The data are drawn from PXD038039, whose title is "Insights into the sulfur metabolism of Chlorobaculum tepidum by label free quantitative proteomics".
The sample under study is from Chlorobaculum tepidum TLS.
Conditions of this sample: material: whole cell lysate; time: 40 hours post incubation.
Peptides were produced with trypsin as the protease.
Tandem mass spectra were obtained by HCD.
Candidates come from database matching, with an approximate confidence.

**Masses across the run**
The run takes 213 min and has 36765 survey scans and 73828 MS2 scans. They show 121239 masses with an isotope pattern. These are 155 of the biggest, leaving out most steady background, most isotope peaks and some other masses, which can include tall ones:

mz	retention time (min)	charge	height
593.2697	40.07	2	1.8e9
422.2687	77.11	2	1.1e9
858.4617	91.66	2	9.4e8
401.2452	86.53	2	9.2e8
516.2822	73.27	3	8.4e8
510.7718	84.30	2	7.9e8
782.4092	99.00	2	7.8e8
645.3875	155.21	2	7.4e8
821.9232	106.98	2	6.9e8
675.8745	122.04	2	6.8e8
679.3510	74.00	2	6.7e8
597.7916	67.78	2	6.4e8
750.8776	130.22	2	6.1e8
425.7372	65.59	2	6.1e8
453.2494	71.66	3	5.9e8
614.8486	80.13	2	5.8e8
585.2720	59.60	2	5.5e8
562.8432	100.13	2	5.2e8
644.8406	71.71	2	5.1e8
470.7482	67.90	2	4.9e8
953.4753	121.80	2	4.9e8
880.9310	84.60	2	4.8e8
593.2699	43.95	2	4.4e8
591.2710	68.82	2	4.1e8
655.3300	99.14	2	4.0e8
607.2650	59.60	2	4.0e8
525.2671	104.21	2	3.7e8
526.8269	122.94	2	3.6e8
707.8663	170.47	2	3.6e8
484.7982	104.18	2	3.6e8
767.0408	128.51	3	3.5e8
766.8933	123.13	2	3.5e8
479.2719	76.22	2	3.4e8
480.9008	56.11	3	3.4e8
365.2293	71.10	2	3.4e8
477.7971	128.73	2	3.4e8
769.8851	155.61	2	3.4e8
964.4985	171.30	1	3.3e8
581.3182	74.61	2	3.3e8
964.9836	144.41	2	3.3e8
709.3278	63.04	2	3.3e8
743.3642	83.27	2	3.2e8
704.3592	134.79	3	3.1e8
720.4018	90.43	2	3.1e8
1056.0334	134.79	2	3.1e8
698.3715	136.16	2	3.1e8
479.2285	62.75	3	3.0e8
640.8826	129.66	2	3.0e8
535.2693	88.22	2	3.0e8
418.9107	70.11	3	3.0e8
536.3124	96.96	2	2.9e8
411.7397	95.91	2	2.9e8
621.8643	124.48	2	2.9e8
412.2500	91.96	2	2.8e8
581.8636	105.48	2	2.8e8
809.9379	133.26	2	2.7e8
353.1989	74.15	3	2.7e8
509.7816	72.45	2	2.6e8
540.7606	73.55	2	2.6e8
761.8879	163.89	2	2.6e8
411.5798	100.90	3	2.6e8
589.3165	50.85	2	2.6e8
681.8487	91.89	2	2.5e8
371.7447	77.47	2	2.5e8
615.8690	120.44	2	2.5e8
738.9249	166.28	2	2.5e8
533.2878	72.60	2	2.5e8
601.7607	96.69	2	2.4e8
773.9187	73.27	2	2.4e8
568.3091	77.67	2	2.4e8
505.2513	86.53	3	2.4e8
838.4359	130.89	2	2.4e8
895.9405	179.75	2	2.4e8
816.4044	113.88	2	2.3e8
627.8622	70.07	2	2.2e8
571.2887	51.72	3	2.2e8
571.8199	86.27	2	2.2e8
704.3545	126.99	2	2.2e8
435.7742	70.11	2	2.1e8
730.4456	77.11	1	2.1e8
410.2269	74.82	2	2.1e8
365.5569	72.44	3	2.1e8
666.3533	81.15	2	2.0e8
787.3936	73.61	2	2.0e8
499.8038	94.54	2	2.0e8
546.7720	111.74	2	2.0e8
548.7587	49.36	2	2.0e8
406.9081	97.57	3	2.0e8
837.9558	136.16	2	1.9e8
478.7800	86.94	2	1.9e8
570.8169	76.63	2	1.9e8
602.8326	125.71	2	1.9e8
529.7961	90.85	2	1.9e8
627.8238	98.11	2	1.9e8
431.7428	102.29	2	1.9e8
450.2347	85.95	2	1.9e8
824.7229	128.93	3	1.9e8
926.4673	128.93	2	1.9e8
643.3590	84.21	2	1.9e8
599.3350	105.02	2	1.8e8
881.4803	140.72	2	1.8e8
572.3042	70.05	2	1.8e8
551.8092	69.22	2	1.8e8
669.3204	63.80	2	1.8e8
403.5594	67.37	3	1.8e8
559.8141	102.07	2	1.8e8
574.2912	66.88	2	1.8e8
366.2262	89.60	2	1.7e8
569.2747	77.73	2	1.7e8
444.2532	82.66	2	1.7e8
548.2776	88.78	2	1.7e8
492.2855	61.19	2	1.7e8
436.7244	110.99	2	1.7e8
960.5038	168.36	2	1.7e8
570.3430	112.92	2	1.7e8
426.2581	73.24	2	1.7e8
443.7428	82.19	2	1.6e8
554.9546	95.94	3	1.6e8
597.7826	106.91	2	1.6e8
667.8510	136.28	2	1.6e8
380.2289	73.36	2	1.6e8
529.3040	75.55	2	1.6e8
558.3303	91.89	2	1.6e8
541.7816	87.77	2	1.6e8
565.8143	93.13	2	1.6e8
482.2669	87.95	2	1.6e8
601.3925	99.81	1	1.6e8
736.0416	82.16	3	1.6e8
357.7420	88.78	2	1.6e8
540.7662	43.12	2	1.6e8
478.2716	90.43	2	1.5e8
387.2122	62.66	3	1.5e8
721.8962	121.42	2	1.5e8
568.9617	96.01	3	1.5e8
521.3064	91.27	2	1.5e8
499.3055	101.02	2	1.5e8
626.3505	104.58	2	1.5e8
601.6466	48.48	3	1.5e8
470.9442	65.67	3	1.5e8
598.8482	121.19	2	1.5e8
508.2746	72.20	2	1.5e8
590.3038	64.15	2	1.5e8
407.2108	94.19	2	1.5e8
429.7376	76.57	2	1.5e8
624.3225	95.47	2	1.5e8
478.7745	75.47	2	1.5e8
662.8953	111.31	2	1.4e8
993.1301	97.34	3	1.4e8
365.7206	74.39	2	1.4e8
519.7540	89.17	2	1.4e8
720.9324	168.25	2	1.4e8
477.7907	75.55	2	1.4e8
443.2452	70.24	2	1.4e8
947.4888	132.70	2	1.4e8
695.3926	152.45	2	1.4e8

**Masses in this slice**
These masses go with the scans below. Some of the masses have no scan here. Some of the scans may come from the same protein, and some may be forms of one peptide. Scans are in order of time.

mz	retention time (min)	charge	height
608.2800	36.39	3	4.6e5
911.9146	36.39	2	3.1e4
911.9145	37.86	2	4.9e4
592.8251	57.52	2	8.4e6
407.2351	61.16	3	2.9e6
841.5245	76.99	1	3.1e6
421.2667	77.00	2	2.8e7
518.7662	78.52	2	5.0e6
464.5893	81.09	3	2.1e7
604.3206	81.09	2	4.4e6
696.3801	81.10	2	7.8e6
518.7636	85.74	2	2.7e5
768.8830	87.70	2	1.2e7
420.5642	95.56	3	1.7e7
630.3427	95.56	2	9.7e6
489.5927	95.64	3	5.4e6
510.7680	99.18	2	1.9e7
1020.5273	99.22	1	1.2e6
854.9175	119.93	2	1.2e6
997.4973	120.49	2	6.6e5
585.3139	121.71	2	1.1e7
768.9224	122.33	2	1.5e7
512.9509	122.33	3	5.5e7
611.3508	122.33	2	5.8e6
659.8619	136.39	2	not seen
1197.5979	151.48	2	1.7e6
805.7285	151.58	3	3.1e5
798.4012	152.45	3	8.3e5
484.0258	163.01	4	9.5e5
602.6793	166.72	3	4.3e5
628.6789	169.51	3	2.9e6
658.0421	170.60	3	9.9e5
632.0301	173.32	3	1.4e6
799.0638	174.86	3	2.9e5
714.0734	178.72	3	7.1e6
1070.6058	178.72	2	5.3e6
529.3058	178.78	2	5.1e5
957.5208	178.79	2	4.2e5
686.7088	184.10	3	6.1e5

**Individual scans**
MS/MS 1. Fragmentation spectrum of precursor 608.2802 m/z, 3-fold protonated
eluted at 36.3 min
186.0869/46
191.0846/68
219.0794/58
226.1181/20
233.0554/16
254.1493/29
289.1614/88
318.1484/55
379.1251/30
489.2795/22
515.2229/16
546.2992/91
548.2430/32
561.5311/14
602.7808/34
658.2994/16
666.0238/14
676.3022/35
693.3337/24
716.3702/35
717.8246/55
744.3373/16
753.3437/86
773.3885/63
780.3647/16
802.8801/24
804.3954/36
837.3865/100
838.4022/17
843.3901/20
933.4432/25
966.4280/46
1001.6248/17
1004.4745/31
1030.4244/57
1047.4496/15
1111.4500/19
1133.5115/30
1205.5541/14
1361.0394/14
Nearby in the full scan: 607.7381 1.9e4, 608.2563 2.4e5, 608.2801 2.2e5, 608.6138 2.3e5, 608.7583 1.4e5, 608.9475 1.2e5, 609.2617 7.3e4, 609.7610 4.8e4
Peak identities:
289.1614: y2
548.2430: y5
676.3022: y6
804.3954: y7
933.4432: y8
1004.4745: y9
1133.5115: y10
602.7808: y11^2
717.8246: y13^2
753.3437: y14^2
802.8801: y15^2
838.4022: y16^2
219.0794: b2
318.1484: b3
744.3373: y14-H2O^2
254.1493: b3-CH4SO
191.0846: a2
Candidate peptides: {"M[+15.9949]AVATEAEAEKQSGDNR": 0.99}

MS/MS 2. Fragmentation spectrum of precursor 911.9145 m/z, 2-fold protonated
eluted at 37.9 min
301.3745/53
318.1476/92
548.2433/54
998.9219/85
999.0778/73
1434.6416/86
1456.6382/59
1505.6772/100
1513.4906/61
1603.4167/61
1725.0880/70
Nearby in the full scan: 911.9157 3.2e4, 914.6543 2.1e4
Peak identities:
548.2433: y5
1434.6416: y13
1505.6772: y14
318.1476: b3
Candidate peptides: {"M[+15.9949]AVATEAEAEKQSGDNR": 0.60}

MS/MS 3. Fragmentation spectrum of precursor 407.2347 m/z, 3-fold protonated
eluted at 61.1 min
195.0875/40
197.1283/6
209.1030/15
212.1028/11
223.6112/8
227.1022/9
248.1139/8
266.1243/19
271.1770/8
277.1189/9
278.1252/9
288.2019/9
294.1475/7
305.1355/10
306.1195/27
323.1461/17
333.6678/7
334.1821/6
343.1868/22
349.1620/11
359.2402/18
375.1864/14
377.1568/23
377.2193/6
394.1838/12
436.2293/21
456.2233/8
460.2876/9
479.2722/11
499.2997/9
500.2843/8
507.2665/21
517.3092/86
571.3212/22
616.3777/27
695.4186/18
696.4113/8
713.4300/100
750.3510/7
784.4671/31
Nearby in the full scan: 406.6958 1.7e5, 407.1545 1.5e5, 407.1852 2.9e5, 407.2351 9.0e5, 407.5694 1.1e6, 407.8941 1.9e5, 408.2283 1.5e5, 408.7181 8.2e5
Peak identities:
288.2019: y2
359.2402: y3
460.2876: y4
517.3092: y5
616.3777: y6
713.4300: y7
784.4671: y8
436.2293: b4
507.2665: b5
499.2997: y5-H2O
500.2843: y5-NH3
695.4186: y7-H2O
294.1475: b6-NH3^2
271.1770: a3
479.2722: a5
195.0875: internal-GH
197.1283: internal-PV
209.1030: internal-HA
266.1243: internal-GHA
323.1461: internal-QGH
394.1838: internal-QGHA
Candidate peptides: {"LQGHAPVGTAIR": 0.99}

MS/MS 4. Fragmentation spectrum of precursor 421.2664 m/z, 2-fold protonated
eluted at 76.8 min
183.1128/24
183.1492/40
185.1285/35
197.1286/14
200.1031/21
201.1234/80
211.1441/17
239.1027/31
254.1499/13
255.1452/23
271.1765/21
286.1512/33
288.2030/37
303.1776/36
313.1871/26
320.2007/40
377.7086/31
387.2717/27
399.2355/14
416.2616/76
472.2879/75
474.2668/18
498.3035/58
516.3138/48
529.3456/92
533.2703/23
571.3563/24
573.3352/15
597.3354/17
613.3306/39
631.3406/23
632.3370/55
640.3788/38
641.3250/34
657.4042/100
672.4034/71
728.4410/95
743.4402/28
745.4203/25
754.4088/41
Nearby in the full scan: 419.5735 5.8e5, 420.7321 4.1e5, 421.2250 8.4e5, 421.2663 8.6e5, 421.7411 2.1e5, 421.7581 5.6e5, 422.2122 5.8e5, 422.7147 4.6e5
Peak identities:
303.1776: y2
416.2616: y3
529.3456: y4
657.4042: y5
728.4410: y6
185.1285: b2
313.1871: b3
286.1512: y2-NH3
399.2355: y3-NH3
640.3788: y5-NH3
Candidate peptides: {"LAQLLQR": 0.99}

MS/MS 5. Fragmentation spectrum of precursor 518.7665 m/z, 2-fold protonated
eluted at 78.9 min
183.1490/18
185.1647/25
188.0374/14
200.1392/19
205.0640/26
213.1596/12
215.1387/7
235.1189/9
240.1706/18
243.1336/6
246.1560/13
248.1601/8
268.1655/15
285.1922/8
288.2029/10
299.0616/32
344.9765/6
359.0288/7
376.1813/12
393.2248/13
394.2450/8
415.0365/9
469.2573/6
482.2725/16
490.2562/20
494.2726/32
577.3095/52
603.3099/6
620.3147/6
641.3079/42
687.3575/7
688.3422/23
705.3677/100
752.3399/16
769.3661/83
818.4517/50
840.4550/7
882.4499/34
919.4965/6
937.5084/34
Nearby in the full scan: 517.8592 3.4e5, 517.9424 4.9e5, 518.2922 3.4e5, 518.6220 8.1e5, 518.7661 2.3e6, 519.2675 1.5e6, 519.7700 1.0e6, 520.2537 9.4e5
Peak identities:
246.1560: y2
393.2248: y3
494.2726: y4
641.3079: y5
769.3661: y6
882.4499: y7
490.2562: y8^2
268.1655: b3
577.3095: y5-CH4SO
705.3677: y6-CH4SO
752.3399: y6-NH3
376.1813: y6-H2O^2
818.4517: y7-CH4SO
240.1706: a3
Candidate peptides: {"GPIQM[+15.9949]TFAR": 0.99}

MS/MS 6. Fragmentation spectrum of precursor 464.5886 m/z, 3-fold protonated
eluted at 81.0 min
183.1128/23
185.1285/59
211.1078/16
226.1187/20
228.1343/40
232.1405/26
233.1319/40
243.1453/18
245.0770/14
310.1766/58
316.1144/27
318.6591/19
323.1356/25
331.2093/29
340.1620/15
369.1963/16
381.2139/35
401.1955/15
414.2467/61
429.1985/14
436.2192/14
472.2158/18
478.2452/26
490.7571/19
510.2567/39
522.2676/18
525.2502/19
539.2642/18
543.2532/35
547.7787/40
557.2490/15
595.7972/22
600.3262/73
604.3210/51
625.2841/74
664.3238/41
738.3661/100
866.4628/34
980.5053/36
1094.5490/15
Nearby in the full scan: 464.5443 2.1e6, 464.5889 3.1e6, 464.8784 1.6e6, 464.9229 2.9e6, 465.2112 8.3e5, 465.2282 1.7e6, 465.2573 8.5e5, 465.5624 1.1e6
Peak identities:
310.1766: y2
381.2139: y3
510.2567: y4
625.2841: y5
738.3661: y6
866.4628: y7
980.5053: y8
490.7571: y8^2
1094.5490: y9
547.7787: y9^2
604.3210: y10^2
185.1285: b2
539.2642: y9-NH3^2
228.1343: internal-LN
243.1453: internal-NK
245.0770: internal-DE
316.1144: internal-DEA
429.1985: internal-IDEA
Candidate peptides: {"AILNNKIDEAYK": 0.99}

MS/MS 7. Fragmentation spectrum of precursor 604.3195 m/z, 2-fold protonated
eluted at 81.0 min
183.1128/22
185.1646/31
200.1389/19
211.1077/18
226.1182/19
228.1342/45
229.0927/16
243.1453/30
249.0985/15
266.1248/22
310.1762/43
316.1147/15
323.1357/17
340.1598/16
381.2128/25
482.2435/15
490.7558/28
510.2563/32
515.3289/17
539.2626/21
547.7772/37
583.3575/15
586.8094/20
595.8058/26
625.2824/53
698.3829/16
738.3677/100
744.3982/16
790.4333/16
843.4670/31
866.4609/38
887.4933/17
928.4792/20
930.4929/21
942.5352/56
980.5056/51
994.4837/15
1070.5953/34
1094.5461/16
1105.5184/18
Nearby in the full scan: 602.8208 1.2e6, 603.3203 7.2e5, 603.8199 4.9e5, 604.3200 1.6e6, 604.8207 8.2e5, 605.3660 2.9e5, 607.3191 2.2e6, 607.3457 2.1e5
Against scan 6, this peptide measures about 184.12 Da lighter. The two peak together, so the shorter may have broken off the longer in the ion source. Shared peaks include that scan's y4, y5, y6, y7, y8, y8^2, y9 and y9^2.
Peak identities:
310.1762: y2
381.2128: y3
510.2563: y4
625.2824: y5
738.3677: y6
866.4609: y7
980.5056: y8
490.7558: y8^2
1094.5461: y9
547.7772: y9^2
228.1342: b2
583.3575: b5
698.3829: b6
482.2435: y8-NH3^2
539.2626: y9-NH3^2
211.1077: b2-NH3
200.1389: a2
595.8058: prec-NH3^2
229.0927: internal-NN
243.1453: internal-NK
316.1147: internal-DEA
Candidate peptides: {"LNNKIDEAYK": 0.99}

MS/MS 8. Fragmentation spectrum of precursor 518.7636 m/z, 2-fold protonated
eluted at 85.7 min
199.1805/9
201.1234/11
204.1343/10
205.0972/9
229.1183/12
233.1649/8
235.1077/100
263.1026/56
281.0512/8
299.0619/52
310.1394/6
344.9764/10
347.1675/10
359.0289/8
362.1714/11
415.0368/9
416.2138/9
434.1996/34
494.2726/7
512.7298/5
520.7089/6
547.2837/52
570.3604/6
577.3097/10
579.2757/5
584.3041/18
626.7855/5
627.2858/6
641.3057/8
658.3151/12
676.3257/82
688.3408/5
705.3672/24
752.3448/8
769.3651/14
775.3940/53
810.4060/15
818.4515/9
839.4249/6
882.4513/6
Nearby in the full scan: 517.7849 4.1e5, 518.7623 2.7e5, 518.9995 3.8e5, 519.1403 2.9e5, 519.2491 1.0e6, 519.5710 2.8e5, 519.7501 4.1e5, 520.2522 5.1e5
Same precursor as scan 5, but 7 min later. Shared peaks include that scan's y4, y5, y6 and y7.
Peak identities:
494.2726: y4
641.3057: y5
769.3651: y6
882.4513: y7
577.3097: y5-CH4SO
705.3672: y6-CH4SO
752.3448: y6-NH3
818.4515: y7-CH4SO
627.2858: b6-NH3
Candidate peptides: {"GPIQM[+15.9949]TFAR": 0.90}
Looks chimeric with: DFVELSGDR [z=2] - b2 263.1026, y3 347.1675, b3 362.1714, y4 434.1996, y5 547.2837, y6 676.3257, y7 775.3940

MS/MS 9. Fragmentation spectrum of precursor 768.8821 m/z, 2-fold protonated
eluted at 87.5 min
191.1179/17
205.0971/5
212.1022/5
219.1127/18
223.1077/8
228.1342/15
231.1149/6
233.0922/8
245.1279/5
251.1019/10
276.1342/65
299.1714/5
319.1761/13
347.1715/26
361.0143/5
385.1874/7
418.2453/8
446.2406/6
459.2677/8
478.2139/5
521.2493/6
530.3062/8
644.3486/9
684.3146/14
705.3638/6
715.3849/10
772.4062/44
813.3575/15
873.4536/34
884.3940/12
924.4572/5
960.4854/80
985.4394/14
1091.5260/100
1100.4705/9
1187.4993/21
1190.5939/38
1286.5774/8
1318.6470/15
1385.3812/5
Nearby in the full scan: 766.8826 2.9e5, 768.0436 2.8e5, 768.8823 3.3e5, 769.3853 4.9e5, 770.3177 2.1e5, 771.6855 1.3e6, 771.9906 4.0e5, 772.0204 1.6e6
Peak identities:
459.2677: y4
530.3062: y5
644.3486: y6
715.3849: y7
772.4062: y8
873.4536: y9
960.4854: y10
1091.5260: y11
1190.5939: y12
1318.6470: y14
219.1127: b2
276.1342: b3
347.1715: b4
446.2406: b5
191.1179: a2
319.1761: a4
418.2453: a5
205.0971: internal-FG
228.1342: internal-QV
231.1149: internal-VM
Candidate peptides: {"AFGAVMSTGANAGQVR": 0.99}

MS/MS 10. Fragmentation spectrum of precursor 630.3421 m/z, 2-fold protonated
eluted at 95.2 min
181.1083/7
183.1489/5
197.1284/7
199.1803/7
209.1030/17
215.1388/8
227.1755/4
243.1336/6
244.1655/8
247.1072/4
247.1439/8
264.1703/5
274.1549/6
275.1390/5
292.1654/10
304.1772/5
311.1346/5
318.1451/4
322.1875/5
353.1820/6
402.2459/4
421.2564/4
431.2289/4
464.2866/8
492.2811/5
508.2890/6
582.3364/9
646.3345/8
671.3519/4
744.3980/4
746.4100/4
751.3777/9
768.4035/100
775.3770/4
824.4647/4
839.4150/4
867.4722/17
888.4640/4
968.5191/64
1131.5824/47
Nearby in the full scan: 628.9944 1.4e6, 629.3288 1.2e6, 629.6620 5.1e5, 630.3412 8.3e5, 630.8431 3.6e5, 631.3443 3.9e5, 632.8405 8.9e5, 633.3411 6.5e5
Peak identities:
508.2890: y4
671.3519: y5
768.4035: y6
867.4722: y7
968.5191: y8
1131.5824: y9
292.1654: b2
492.2811: b4
751.3777: y6-NH3
274.1549: b2-H2O
275.1390: b2-NH3
264.1703: a2
464.2866: a4
197.1284: internal-VP
318.1451: internal-PYG
431.2289: internal-PYGL
Candidate peptides: {"KYTVPYGLYR": 0.99}
Looks chimeric with: ELQLEPM[+15.9949]VQR [z=2] - b2 243.1336, y3 402.2459, y5 646.3345, y6 775.3770, y7 888.4640

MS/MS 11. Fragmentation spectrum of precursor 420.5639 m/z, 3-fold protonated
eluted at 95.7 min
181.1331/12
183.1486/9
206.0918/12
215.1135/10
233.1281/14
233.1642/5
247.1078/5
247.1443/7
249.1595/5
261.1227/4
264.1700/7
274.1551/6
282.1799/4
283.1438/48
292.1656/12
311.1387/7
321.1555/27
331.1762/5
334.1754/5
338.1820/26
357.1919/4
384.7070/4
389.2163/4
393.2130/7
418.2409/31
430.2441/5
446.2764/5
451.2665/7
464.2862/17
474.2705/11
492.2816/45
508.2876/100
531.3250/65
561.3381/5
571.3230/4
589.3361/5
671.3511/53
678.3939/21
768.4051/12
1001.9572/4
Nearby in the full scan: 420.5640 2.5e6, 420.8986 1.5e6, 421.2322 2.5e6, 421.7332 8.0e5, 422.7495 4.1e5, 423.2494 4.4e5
The same neutral mass as scan 10, at another charge. The peaks in common include that scan's b2, b4, y4, y5 and y6.
Peak identities:
338.1820: y2
451.2665: y3
508.2876: y4
671.3511: y5
768.4051: y6
384.7070: y6^2
292.1656: b2
393.2130: b3
492.2816: b4
589.3361: b5
321.1555: y2-NH3
274.1551: b2-H2O
474.2705: b4-H2O
571.3230: b5-H2O
264.1700: a2
464.2862: a4
561.3381: a5
233.1281: internal-PY-CO
261.1227: internal-PY
334.1754: internal-YGL
Candidate peptides: {"KYTVPYGLYR": 0.99}

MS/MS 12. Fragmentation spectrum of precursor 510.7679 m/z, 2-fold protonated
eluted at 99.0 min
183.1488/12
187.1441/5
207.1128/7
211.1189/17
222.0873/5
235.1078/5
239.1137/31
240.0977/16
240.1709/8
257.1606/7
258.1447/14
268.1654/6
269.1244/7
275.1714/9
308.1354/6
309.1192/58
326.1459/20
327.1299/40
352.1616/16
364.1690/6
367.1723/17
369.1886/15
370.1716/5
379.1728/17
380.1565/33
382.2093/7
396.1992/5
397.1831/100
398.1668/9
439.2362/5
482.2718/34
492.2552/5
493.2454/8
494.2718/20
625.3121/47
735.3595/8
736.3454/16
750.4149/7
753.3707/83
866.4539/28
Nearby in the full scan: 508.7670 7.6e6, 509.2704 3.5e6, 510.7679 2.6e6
Compared with scan 8, this peptide measures about 15.99 Da lighter. Recurring here: scan 8's y4. Moved by the same mass: scan 8's y5 to 625.3121, y6 to 753.3707, y7 to 866.4539.
Peak identities:
494.2718: y4
625.3121: y5
753.3707: y6
866.4539: y7
268.1654: b3
735.3595: y6-H2O
736.3454: y6-NH3
240.1709: a3
Candidate peptides: {"GPIQMTFAR": 0.99}

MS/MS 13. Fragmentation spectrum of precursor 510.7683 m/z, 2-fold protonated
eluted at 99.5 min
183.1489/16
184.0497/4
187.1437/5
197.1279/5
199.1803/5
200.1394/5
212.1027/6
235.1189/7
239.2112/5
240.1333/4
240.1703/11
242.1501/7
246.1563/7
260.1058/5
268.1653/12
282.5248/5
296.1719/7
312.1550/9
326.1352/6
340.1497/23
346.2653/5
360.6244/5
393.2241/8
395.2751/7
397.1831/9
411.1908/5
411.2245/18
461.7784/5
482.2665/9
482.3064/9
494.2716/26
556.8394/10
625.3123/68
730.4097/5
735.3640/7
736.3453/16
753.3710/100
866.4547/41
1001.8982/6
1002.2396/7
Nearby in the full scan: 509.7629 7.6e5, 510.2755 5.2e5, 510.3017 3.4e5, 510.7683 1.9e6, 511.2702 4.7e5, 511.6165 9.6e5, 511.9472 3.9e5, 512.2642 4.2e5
The same precursor as scan 12. Shared peaks include scan 12's b3, y4, y5, y6 and y7.
Peak identities:
246.1563: y2
393.2241: y3
494.2716: y4
625.3123: y5
753.3710: y6
866.4547: y7
268.1653: b3
735.3640: y6-H2O
736.3453: y6-NH3
240.1703: a3
242.1501: internal-IQ
260.1058: internal-QM
Candidate peptides: {"GPIQMTFAR": 0.99}

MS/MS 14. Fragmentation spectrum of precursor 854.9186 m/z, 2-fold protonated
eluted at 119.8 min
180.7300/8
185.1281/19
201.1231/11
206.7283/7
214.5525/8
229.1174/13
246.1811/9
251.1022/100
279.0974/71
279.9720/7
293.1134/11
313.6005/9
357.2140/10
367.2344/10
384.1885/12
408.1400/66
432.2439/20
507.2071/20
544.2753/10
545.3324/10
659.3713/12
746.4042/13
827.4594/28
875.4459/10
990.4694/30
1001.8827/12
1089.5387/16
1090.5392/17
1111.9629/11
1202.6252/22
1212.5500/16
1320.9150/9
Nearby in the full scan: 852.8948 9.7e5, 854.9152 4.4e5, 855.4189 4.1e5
Peak identities:
246.1811: y2
432.2439: y4
545.3324: y5
659.3713: y6
746.4042: y7
875.4459: y8
990.4694: y9
1089.5387: y10
1202.6252: y11
279.0974: b2
408.1400: b3
507.2071: b4
357.2140: y3-H2O
251.1022: a2
201.1231: internal-EV-CO
229.1174: internal-EV
293.1134: internal-YE
1090.5392: y10 isotope
Candidate peptides: {"DYEVLVDESNLGEVK": 0.99}

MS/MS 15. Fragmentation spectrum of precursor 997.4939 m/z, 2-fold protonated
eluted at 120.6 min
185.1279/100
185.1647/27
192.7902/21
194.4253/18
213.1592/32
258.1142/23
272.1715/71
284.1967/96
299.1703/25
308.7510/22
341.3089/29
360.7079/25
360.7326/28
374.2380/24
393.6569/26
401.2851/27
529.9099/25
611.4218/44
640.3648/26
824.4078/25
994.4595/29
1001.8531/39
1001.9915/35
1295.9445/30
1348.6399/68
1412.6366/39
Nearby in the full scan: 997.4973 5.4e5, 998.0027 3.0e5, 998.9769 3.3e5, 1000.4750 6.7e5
Peak identities:
374.2380: y4
1412.6366: y14
185.1279: b2
284.1967: b3
1348.6399: y14-CH4SO
299.1703: internal-LAN
Candidate peptides: {"ALVLANPSGLYGDSM[+15.9949]DGVAK": 0.60}

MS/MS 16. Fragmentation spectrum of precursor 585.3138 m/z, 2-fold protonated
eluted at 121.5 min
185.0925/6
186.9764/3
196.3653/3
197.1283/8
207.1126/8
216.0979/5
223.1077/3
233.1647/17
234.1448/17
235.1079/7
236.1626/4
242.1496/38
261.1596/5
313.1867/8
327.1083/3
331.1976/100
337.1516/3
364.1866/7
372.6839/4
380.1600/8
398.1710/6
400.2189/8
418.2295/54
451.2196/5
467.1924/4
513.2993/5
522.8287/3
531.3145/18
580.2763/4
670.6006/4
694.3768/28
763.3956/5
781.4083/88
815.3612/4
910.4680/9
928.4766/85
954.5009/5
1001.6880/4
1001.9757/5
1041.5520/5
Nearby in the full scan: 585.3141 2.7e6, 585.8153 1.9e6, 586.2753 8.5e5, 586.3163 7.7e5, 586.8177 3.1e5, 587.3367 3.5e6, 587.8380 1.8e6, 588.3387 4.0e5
Peak identities:
234.1448: y2
331.1976: y3
418.2295: y4
531.3145: y5
694.3768: y6
781.4083: y7
928.4766: y8
1041.5520: y9
242.1496: b3
313.1867: y3-H2O
400.2189: y4-H2O
513.2993: y5-H2O
763.3956: y7-H2O
910.4680: y8-H2O
185.0925: internal-SP
207.1126: internal-FS-CO
233.1647: internal-IF-CO
235.1079: internal-FS
261.1596: internal-IF
364.1866: internal-SYL
380.1600: internal-FSY-H2O
398.1710: internal-FSY
451.2196: internal-SYLS
Candidate peptides: {"GAIFSYLSPSK": 0.99}

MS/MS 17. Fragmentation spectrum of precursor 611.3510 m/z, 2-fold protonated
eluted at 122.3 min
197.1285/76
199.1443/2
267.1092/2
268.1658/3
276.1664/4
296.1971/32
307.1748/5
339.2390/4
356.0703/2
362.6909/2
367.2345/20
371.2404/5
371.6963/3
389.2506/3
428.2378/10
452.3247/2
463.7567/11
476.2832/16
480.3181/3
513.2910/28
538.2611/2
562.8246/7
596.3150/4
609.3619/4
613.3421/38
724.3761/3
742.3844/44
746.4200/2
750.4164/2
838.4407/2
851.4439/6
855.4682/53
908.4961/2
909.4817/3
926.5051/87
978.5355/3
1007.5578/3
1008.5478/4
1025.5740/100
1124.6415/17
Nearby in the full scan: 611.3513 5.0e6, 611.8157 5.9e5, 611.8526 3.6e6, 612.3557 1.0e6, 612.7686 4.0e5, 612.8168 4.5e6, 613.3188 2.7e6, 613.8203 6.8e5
Peak identities:
276.1664: y2
389.2506: y3
476.2832: y4
613.3421: y5
307.1748: y5^2
742.3844: y6
371.6963: y6^2
855.4682: y7
428.2378: y7^2
926.5051: y8
463.7567: y8^2
1025.5740: y9
513.2910: y9^2
1124.6415: y10
562.8246: y10^2
197.1285: b2
296.1971: b3
367.2345: b4
480.3181: b5
609.3619: b6
746.4200: b7
371.2404: y3-H2O
596.3150: y5-NH3
724.3761: y6-H2O
362.6909: y6-H2O^2
838.4407: y7-NH3
908.4961: y8-H2O
909.4817: y8-NH3
1007.5578: y9-H2O
1008.5478: y9-NH3
339.2390: a4
452.3247: a5
199.1443: internal-VV
267.1092: internal-EH
Candidate peptides: {"PVVALEHSITR": 0.99}

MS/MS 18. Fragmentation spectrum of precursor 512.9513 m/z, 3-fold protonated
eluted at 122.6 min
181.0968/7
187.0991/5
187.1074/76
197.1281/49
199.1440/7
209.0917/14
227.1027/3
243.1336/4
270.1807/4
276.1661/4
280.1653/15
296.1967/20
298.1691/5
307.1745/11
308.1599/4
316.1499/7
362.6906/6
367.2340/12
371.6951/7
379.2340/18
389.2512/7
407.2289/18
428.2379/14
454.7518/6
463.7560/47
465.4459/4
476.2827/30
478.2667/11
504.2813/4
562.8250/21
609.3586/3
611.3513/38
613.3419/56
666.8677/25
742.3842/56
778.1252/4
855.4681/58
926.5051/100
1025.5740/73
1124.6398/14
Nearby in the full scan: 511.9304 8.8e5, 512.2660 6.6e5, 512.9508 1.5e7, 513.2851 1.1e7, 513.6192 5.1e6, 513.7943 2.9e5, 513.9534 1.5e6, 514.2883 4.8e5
Relative to scan 17, the neutral mass is about 315.14 Da heavier. The two peak together, so the shorter may have broken off the longer in the ion source. Shared peaks include scan 17's y6^2, y7, y7^2, y8, y8^2, y9, y10 and y10^2.
Peak identities:
276.1661: y2
389.2512: y3
476.2827: y4
613.3419: y5
307.1745: y5^2
742.3842: y6
371.6951: y6^2
855.4681: y7
428.2379: y7^2
926.5051: y8
463.7560: y8^2
1025.5740: y9
1124.6398: y10
562.8250: y10^2
187.1074: b2
316.1499: b3
298.1691: y5-H2O^2
362.6906: y6-H2O^2
454.7518: y8-H2O^2
504.2813: y9-H2O^2
666.8677: y12-H2O^2
197.1281: internal-PV
199.1440: internal-VV
209.0917: internal-EP-H2O
227.1027: internal-EP
243.1336: internal-LE
270.1807: internal-VVA
296.1967: internal-PVV
367.2340: internal-PVVA
609.3586: internal-PVVALE
Candidate peptides: {"SVEPVVALEHSITR": 0.99}

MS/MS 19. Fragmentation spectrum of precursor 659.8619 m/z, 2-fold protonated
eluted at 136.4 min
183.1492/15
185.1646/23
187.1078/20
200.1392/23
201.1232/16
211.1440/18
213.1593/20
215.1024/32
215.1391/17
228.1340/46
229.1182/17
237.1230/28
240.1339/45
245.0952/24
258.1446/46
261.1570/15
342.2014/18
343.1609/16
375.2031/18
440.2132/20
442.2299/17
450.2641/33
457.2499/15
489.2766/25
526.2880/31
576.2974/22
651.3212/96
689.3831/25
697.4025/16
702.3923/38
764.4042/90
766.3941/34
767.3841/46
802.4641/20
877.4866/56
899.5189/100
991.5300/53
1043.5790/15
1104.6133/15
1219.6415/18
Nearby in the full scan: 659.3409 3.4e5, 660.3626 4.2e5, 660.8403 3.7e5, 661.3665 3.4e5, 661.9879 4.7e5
Peak identities:
651.3212: y5
764.4042: y6
877.4866: y7
991.5300: y8
1104.6133: y9
1219.6415: y10
215.1024: b2
442.2299: b4
187.1078: a2
343.1609: internal-DLN
Candidate peptides: {"VDLNLINQFSR": 0.99}

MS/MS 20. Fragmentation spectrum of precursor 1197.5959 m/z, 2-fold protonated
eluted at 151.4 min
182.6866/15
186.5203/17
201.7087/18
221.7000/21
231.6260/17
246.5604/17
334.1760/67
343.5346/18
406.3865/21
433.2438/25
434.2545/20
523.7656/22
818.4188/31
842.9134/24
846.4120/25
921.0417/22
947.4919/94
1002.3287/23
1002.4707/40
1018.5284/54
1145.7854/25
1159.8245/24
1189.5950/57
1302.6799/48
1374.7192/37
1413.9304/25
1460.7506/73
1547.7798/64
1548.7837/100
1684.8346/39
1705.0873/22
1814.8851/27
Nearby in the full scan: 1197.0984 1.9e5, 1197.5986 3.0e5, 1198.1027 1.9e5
Peak identities:
947.4919: y8
1018.5284: y9
1189.5950: y11
1302.6799: y12
1460.7506: y14
1547.7798: y15
1684.8346: y16
334.1760: b3
433.2438: b4
846.4120: b7
1002.4707: b9-H2O
818.4188: a7
1548.7837: y15 isotope
Candidate peptides: {"GLYVFEHSSALGNAPASQLFER selected as M+1": 0.90}

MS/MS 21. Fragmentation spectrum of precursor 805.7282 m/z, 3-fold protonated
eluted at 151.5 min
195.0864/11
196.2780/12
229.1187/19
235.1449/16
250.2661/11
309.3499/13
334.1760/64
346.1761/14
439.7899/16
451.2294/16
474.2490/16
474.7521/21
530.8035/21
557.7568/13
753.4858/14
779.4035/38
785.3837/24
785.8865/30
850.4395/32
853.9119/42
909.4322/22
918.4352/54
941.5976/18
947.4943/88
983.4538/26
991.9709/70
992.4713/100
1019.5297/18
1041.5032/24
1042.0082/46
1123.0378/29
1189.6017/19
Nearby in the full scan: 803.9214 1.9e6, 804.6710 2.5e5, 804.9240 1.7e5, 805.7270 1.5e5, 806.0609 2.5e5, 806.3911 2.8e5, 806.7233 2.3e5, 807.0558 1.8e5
Peak identities: -
Candidate peptides: unidentified

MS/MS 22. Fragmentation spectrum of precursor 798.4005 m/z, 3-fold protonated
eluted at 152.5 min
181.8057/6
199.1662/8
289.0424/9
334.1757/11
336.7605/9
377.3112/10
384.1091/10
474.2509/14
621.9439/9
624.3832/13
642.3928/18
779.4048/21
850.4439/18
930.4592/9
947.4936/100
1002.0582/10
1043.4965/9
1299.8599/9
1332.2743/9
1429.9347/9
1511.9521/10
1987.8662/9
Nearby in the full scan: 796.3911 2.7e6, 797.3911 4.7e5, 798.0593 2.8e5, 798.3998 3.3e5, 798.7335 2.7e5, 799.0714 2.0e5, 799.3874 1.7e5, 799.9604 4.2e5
Peak identities:
779.4048: y6
850.4439: y7
947.4936: y8
474.2509: y8^2
334.1757: b3
930.4592: y8-NH3
Candidate peptides: {"GLYVFEHSSALGNAPASQLFER": 0.60}

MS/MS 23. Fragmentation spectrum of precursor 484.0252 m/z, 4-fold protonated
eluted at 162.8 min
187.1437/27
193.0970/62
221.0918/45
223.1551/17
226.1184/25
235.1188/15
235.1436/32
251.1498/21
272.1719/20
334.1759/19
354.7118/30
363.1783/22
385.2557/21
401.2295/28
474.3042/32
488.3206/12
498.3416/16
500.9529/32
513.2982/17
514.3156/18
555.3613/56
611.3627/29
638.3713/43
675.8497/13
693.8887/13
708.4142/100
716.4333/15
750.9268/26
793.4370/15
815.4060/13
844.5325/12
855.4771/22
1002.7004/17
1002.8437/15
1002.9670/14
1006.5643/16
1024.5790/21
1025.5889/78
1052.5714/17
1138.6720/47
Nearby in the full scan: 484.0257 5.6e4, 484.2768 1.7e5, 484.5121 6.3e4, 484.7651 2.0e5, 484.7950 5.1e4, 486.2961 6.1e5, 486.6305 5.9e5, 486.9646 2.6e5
Peak identities:
474.3042: y4
611.3627: y5
708.4142: y6
354.7118: y6^2
855.4771: y7
1025.5889: y9
513.2982: y9^2
1138.6720: y10
638.3713: y11^2
750.9268: y13^2
500.9529: y13^3
334.1759: b3
693.8887: y12-NH3^2
193.0970: internal-GY-CO
221.0918: internal-GY
223.1551: internal-HL-CO
226.1184: internal-PQ
235.1188: internal-PH
251.1498: internal-HL
363.1783: internal-PQH
Candidate peptides: {"LGYVPQHLGLFPHLSVR": 0.99}
Looks chimeric with: RPFIADDFEKDISLIR [z=4] - b3 401.2295, y4 488.3206, b4 514.3156, y6 716.4333, b7 815.4060

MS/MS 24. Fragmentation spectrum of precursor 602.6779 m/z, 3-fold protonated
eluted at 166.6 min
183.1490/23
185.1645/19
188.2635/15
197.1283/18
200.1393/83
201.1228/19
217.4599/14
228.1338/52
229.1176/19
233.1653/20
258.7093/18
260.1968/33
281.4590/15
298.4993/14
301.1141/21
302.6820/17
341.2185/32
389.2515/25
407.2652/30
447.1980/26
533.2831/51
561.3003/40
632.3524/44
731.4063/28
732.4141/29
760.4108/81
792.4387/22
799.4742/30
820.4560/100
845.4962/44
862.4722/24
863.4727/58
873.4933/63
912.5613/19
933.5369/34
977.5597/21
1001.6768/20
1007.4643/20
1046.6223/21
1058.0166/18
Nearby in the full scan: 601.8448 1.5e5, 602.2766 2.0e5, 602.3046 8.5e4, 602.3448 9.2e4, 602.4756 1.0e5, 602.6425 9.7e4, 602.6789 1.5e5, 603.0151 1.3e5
Peak identities:
260.1968: y2
407.2652: y3
820.4560: y7
933.5369: y8
1046.6223: y9
533.2831: b4
632.3524: b5
760.4108: b6
873.4933: b7
389.2515: y3-H2O
732.4141: a6
845.4962: a7
301.1141: internal-GQD
341.2185: internal-VQL
Candidate peptides: {"VRNYVQLLGQDIFIK": 0.99}

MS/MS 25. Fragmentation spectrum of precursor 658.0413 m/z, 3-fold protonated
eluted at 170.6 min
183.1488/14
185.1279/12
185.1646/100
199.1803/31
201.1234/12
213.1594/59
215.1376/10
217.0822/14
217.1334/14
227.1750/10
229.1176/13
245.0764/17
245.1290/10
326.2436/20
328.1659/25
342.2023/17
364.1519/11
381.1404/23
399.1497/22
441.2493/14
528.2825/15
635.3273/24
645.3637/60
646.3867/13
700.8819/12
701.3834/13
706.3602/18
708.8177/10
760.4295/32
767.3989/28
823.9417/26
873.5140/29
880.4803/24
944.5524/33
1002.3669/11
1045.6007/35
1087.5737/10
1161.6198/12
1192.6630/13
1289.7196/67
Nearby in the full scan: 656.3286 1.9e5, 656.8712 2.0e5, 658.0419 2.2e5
Peak identities:
646.3867: y5
760.4295: y6
873.5140: y7
944.5524: y8
1045.6007: y9
1192.6630: y10
1289.7196: y11
645.3637: y11^2
767.3989: y13^2
823.9417: y14^2
880.4803: y15^2
213.1594: b2
326.2436: b3
700.8819: y12-H2O^2
185.1646: a2
185.1279: internal-AL
199.1803: internal-LL-CO
201.1234: internal-LD-CO
215.1376: internal-TL
217.0822: internal-DE-CO
217.1334: internal-PF-CO
227.1750: internal-LL
229.1176: internal-LD
245.0764: internal-DE
245.1290: internal-PF
342.2023: internal-LLD
701.3834: y12-H2O^2 isotope
Candidate peptides: {"LVLLDEPFTALNETLRK": 0.99}

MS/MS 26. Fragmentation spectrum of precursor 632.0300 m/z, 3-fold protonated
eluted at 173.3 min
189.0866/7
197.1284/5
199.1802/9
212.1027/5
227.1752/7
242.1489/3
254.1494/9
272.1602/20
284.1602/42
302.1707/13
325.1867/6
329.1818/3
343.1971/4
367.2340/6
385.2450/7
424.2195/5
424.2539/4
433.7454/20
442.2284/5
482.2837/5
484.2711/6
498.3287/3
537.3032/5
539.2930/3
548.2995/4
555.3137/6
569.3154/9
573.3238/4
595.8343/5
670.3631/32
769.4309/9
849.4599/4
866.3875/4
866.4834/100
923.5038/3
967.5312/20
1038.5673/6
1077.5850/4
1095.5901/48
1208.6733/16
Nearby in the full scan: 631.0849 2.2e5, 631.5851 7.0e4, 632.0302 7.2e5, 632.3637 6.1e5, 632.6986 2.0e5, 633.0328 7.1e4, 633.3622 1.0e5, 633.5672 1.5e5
Peak identities:
482.2837: y4
569.3154: y5
670.3631: y6
769.4309: y7
866.4834: y8
433.7454: y8^2
967.5312: y9
484.2711: y9^2
1038.5673: y10
1095.5901: y11
548.2995: y11^2
1208.6733: y12
189.0866: b2
302.1707: b3
573.3238: b6
849.4599: y8-NH3
1077.5850: y11-H2O
539.2930: y11-H2O^2
595.8343: y12-H2O^2
284.1602: b3-H2O
555.3137: b6-H2O
197.1284: internal-PV
199.1802: internal-LL-CO
227.1752: internal-LL
242.1489: internal-LGA
254.1494: internal-LSA-H2O
272.1602: internal-LSA
343.1971: internal-LGAT
385.2450: internal-LLSA
442.2284: internal-PVTSG
Candidate peptides: {"STLLSAILGATPVTSGHIR": 0.99}

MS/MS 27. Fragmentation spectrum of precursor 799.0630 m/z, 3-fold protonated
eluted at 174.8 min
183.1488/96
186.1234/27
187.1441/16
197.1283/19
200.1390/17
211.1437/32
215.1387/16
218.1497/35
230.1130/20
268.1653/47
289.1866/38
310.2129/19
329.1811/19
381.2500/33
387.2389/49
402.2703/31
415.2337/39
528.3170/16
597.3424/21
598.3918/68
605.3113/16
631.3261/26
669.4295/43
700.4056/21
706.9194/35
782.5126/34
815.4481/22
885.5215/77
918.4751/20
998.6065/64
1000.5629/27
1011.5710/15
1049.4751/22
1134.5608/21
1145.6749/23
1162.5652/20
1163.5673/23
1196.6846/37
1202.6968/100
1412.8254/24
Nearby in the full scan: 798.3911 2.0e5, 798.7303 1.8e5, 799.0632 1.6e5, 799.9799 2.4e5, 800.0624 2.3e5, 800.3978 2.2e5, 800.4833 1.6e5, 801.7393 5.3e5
Peak identities:
218.1497: y2
918.4751: y8
230.1130: b2
1049.4751: b8
1162.5652: b9
200.1390: y2-H2O
329.1811: y3-H2O
1134.5608: a9
1163.5673: b9 isotope
Candidate peptides: {"TQSQDRWFIWQLSEELEAK selected as M+1": 0.85}

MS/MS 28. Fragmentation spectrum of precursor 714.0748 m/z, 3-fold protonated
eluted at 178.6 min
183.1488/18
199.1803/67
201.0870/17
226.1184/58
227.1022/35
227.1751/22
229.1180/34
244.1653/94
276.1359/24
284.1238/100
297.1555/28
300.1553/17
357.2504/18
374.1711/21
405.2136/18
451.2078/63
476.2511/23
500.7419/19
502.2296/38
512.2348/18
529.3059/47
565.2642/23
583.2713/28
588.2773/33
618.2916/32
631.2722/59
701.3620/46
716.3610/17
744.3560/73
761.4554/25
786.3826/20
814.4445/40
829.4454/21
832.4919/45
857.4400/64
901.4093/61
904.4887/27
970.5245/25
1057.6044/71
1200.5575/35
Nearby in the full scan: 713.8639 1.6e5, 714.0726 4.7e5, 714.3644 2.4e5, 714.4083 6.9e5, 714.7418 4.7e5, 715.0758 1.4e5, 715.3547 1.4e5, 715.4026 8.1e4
Peak identities:
244.1653: y2
357.2504: y3
761.4554: y7
832.4919: y8
1057.6044: y10
529.3059: y10^2
227.1751: b2
857.4400: b7
970.5245: b8
199.1803: a2
829.4454: a7
297.1555: internal-PQA
374.1711: internal-PEF
405.2136: internal-GAYI
502.2296: internal-PEFQ
588.2773: internal-PQAGAY
631.2722: internal-PEFQE
744.3560: internal-PEFQEL
Candidate peptides: {"IIPEFQELLPQAGAYIIPK": 0.90}

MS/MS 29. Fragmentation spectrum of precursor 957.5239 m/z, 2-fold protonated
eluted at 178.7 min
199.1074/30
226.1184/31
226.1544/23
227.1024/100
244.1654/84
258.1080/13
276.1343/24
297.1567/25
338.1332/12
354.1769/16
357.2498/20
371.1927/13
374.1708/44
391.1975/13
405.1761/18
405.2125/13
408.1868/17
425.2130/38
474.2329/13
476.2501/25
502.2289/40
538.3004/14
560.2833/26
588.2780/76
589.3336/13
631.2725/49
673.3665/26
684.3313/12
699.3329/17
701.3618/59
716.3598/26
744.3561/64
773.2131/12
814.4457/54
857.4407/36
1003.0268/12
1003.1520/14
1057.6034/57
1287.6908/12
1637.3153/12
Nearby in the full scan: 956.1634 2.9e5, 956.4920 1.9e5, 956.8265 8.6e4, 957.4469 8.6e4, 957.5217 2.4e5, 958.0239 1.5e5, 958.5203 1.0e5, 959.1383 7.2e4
Relative to scan 28, the neutral mass is about 226.17 Da lighter. Shared peaks include that scan's y2, y3 and y10. Moved by the same mass: that scan's b7 to 631.2725 (b5 here), b8 to 744.3561 (b6 here).
Peak identities:
244.1654: y2
357.2498: y3
1057.6034: y10
227.1024: b2
374.1708: b3
502.2289: b4
631.2725: b5
744.3561: b6
857.4407: b7
226.1544: y2-H2O
199.1074: a2
474.2329: a4
716.3598: a6
226.1184: internal-PQ
258.1080: internal-QE
276.1343: internal-FQ
297.1567: internal-PQA
354.1769: internal-PQAG
371.1927: internal-QEL
405.1761: internal-EFQ
405.2125: internal-GAYI
425.2130: internal-PQAGA
588.2780: internal-PQAGAY
Candidate peptides: {"PEFQELLPQAGAYIIPK": 0.99}

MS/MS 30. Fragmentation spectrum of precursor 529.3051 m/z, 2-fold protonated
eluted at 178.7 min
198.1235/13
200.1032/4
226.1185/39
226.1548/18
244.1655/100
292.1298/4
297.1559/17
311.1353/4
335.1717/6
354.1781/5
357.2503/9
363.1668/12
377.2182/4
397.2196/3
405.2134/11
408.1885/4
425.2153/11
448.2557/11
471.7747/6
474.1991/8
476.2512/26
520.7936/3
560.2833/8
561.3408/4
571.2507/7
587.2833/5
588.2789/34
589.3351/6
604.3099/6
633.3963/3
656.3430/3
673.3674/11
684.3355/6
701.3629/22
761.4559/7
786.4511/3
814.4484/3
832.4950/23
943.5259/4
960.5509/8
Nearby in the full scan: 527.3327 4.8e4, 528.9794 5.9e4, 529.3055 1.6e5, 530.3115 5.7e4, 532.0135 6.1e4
Compared with scan 28, the neutral mass is about 1082.61 Da lighter. Shared peaks include scan 28's y2, y3, y7 and y8.
Peak identities:
244.1655: y2
357.2503: y3
633.3963: y5
761.4559: y7
832.4950: y8
960.5509: y9
226.1185: b2
297.1559: b3
354.1781: b4
425.2153: b5
588.2789: b6
701.3629: b7
814.4484: b8
226.1548: y2-H2O
943.5259: y9-NH3
408.1885: b5-NH3
571.2507: b6-NH3
684.3355: b7-NH3
198.1235: a2
397.2196: a5
560.2833: a6
673.3674: a7
786.4511: a8
520.7936: prec-NH3^2
200.1032: internal-QA
292.1298: internal-GAY
363.1668: internal-AGAY
405.2134: internal-GAYI
Candidate peptides: {"PQAGAYIIPK": 0.99}

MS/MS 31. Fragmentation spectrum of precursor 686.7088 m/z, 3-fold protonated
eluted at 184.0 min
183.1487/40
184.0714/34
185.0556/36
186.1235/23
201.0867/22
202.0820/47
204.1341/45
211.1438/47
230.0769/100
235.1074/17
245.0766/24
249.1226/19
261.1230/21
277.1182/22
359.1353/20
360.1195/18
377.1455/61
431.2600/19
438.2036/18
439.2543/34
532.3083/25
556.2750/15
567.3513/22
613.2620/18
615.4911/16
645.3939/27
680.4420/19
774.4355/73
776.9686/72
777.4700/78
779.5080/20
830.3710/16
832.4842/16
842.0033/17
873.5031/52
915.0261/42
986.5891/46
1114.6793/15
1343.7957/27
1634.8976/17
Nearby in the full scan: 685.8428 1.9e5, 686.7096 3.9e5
Peak identities:
204.1341: y2
431.2600: y4
532.3083: y5
645.3939: y6
774.4355: y7
873.5031: y8
986.5891: y9
1114.6793: y10
776.9686: y14^2
915.0261: y16^2
230.0769: b2
377.1455: b3
186.1235: y2-H2O
832.4842: y15-H2O^2
359.1353: b3-H2O
360.1195: b3-NH3
202.0820: a2
183.1487: internal-PL-CO
211.1438: internal-PL
249.1226: internal-FE-CO
277.1182: internal-FE
439.2543: internal-PLLD
567.3513: internal-PLLDK
777.4700: y14^2 isotope
Candidate peptides: {"NDFEPLLDKLVEITNIGK": 0.99}

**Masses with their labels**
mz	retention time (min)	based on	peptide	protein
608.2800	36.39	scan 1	M[+15.9949]AVATEAEAEKQSGDNR	CRISPR-associated protein, TM1801 family (Q8KDC2)
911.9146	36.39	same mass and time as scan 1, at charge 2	M[+15.9949]AVATEAEAEKQSGDNR	CRISPR-associated protein, TM1801 family (Q8KDC2)
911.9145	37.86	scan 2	M[+15.9949]AVATEAEAEKQSGDNR (uncertain)	CRISPR-associated protein, TM1801 family (Q8KDC2), if the peptide is right
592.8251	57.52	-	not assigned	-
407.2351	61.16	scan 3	LQGHAPVGTAIR	ABC transporter, ATP-binding protein (Q8KEM0)
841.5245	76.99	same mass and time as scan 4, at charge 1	LAQLLQR	Dihydrolipoamide acetyltransferase, putative (Q8KF08)
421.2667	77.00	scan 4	LAQLLQR	Dihydrolipoamide acetyltransferase, putative (Q8KF08)
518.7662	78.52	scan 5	GPIQM[+15.9949]TFAR	CRISPR-associated protein, TM1801 family (Q8KDC2)
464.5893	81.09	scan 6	AILNNKIDEAYK	CRISPR-associated protein, TM1801 family (Q8KDC2)
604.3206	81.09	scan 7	LNNKIDEAYK	CRISPR-associated protein, TM1801 family (Q8KDC2)
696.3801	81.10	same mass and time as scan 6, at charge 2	AILNNKIDEAYK	CRISPR-associated protein, TM1801 family (Q8KDC2)
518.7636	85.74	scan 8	GPIQM[+15.9949]TFAR	CRISPR-associated protein, TM1801 family (Q8KDC2)
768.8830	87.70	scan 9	AFGAVMSTGANAGQVR	CRISPR-associated protein, TM1801 family (Q8KDC2)
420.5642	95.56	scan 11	KYTVPYGLYR	CRISPR-associated protein, TM1801 family (Q8KDC2)
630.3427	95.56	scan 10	KYTVPYGLYR	CRISPR-associated protein, TM1801 family (Q8KDC2)
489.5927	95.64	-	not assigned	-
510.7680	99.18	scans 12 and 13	GPIQMTFAR	CRISPR-associated protein, TM1801 family (Q8KDC2)
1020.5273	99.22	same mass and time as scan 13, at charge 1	GPIQMTFAR	CRISPR-associated protein, TM1801 family (Q8KDC2)
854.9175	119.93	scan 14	DYEVLVDESNLGEVK	CRISPR-associated protein, TM1801 family (Q8KDC2)
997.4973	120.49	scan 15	ALVLANPSGLYGDSM[+15.9949]DGVAK (uncertain)	Dihydrolipoamide acetyltransferase, putative (Q8KF08), if the peptide is right
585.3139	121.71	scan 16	GAIFSYLSPSK	Dihydrolipoamide acetyltransferase, putative (Q8KF08)
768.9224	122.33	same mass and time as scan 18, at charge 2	SVEPVVALEHSITR	CRISPR-associated protein, TM1801 family (Q8KDC2)
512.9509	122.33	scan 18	SVEPVVALEHSITR	CRISPR-associated protein, TM1801 family (Q8KDC2)
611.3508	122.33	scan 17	PVVALEHSITR	CRISPR-associated protein, TM1801 family (Q8KDC2)
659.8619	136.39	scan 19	VDLNLINQFSR	Dihydrolipoamide acetyltransferase, putative (Q8KF08)
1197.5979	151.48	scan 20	GLYVFEHSSALGNAPASQLFER selected as M+1	CRISPR-associated protein, TM1801 family (Q8KDC2)
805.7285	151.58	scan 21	not assigned	-
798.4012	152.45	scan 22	GLYVFEHSSALGNAPASQLFER (uncertain)	CRISPR-associated protein, TM1801 family (Q8KDC2), if the peptide is right
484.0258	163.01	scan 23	LGYVPQHLGLFPHLSVR	ABC transporter, ATP-binding protein (Q8KEM0)
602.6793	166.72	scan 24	VRNYVQLLGQDIFIK	CRISPR-associated protein, TM1801 family (Q8KDC2)
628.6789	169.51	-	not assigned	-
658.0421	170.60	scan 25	LVLLDEPFTALNETLRK	ABC transporter, ATP-binding protein (Q8KEM0)
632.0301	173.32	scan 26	STLLSAILGATPVTSGHIR	ABC transporter, ATP-binding protein (Q8KEM0)
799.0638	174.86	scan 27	TQSQDRWFIWQLSEELEAK selected as M+1	Dihydrolipoamide acetyltransferase, putative (Q8KF08)
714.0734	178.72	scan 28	IIPEFQELLPQAGAYIIPK	Dihydrolipoamide acetyltransferase, putative (Q8KF08)
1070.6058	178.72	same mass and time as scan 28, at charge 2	IIPEFQELLPQAGAYIIPK	Dihydrolipoamide acetyltransferase, putative (Q8KF08)
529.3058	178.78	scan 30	PQAGAYIIPK	Dihydrolipoamide acetyltransferase, putative (Q8KF08)
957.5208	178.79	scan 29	PEFQELLPQAGAYIIPK	Dihydrolipoamide acetyltransferase, putative (Q8KF08)
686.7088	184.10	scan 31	NDFEPLLDKLVEITNIGK	ABC transporter, ATP-binding protein (Q8KEM0)

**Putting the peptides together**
- Scans 1, 5, 6, 7, 8, 9, 10, 11, 12, 13, 14, 17, 18, 20 and 24: 11 peptides of CRISPR-associated protein, TM1801 family (CT1132, Q8KDC2). These scans cover residues 51-65, 68-79, 125-180, 185-194, 240-261 and 279-293 of its 299 residues. Scans 2 and 22 may belong here too.
- Scans 3, 23, 25, 26 and 31: 5 peptides of ABC transporter, ATP-binding protein (CT0668, Q8KEM0). These scans cover residues 40-58, 74-90, 105-122, 151-167 and 262-273 of its 359 residues.
- Scans 4, 16, 19, 27, 28, 29 and 30: 7 peptides of Dihydrolipoamide acetyltransferase, putative (CT0524, Q8KF08). These scans cover residues 3-21, 185-195, 201-211, 246-264 and 281-287 of its 289 residues. Scan 15 may belong here too.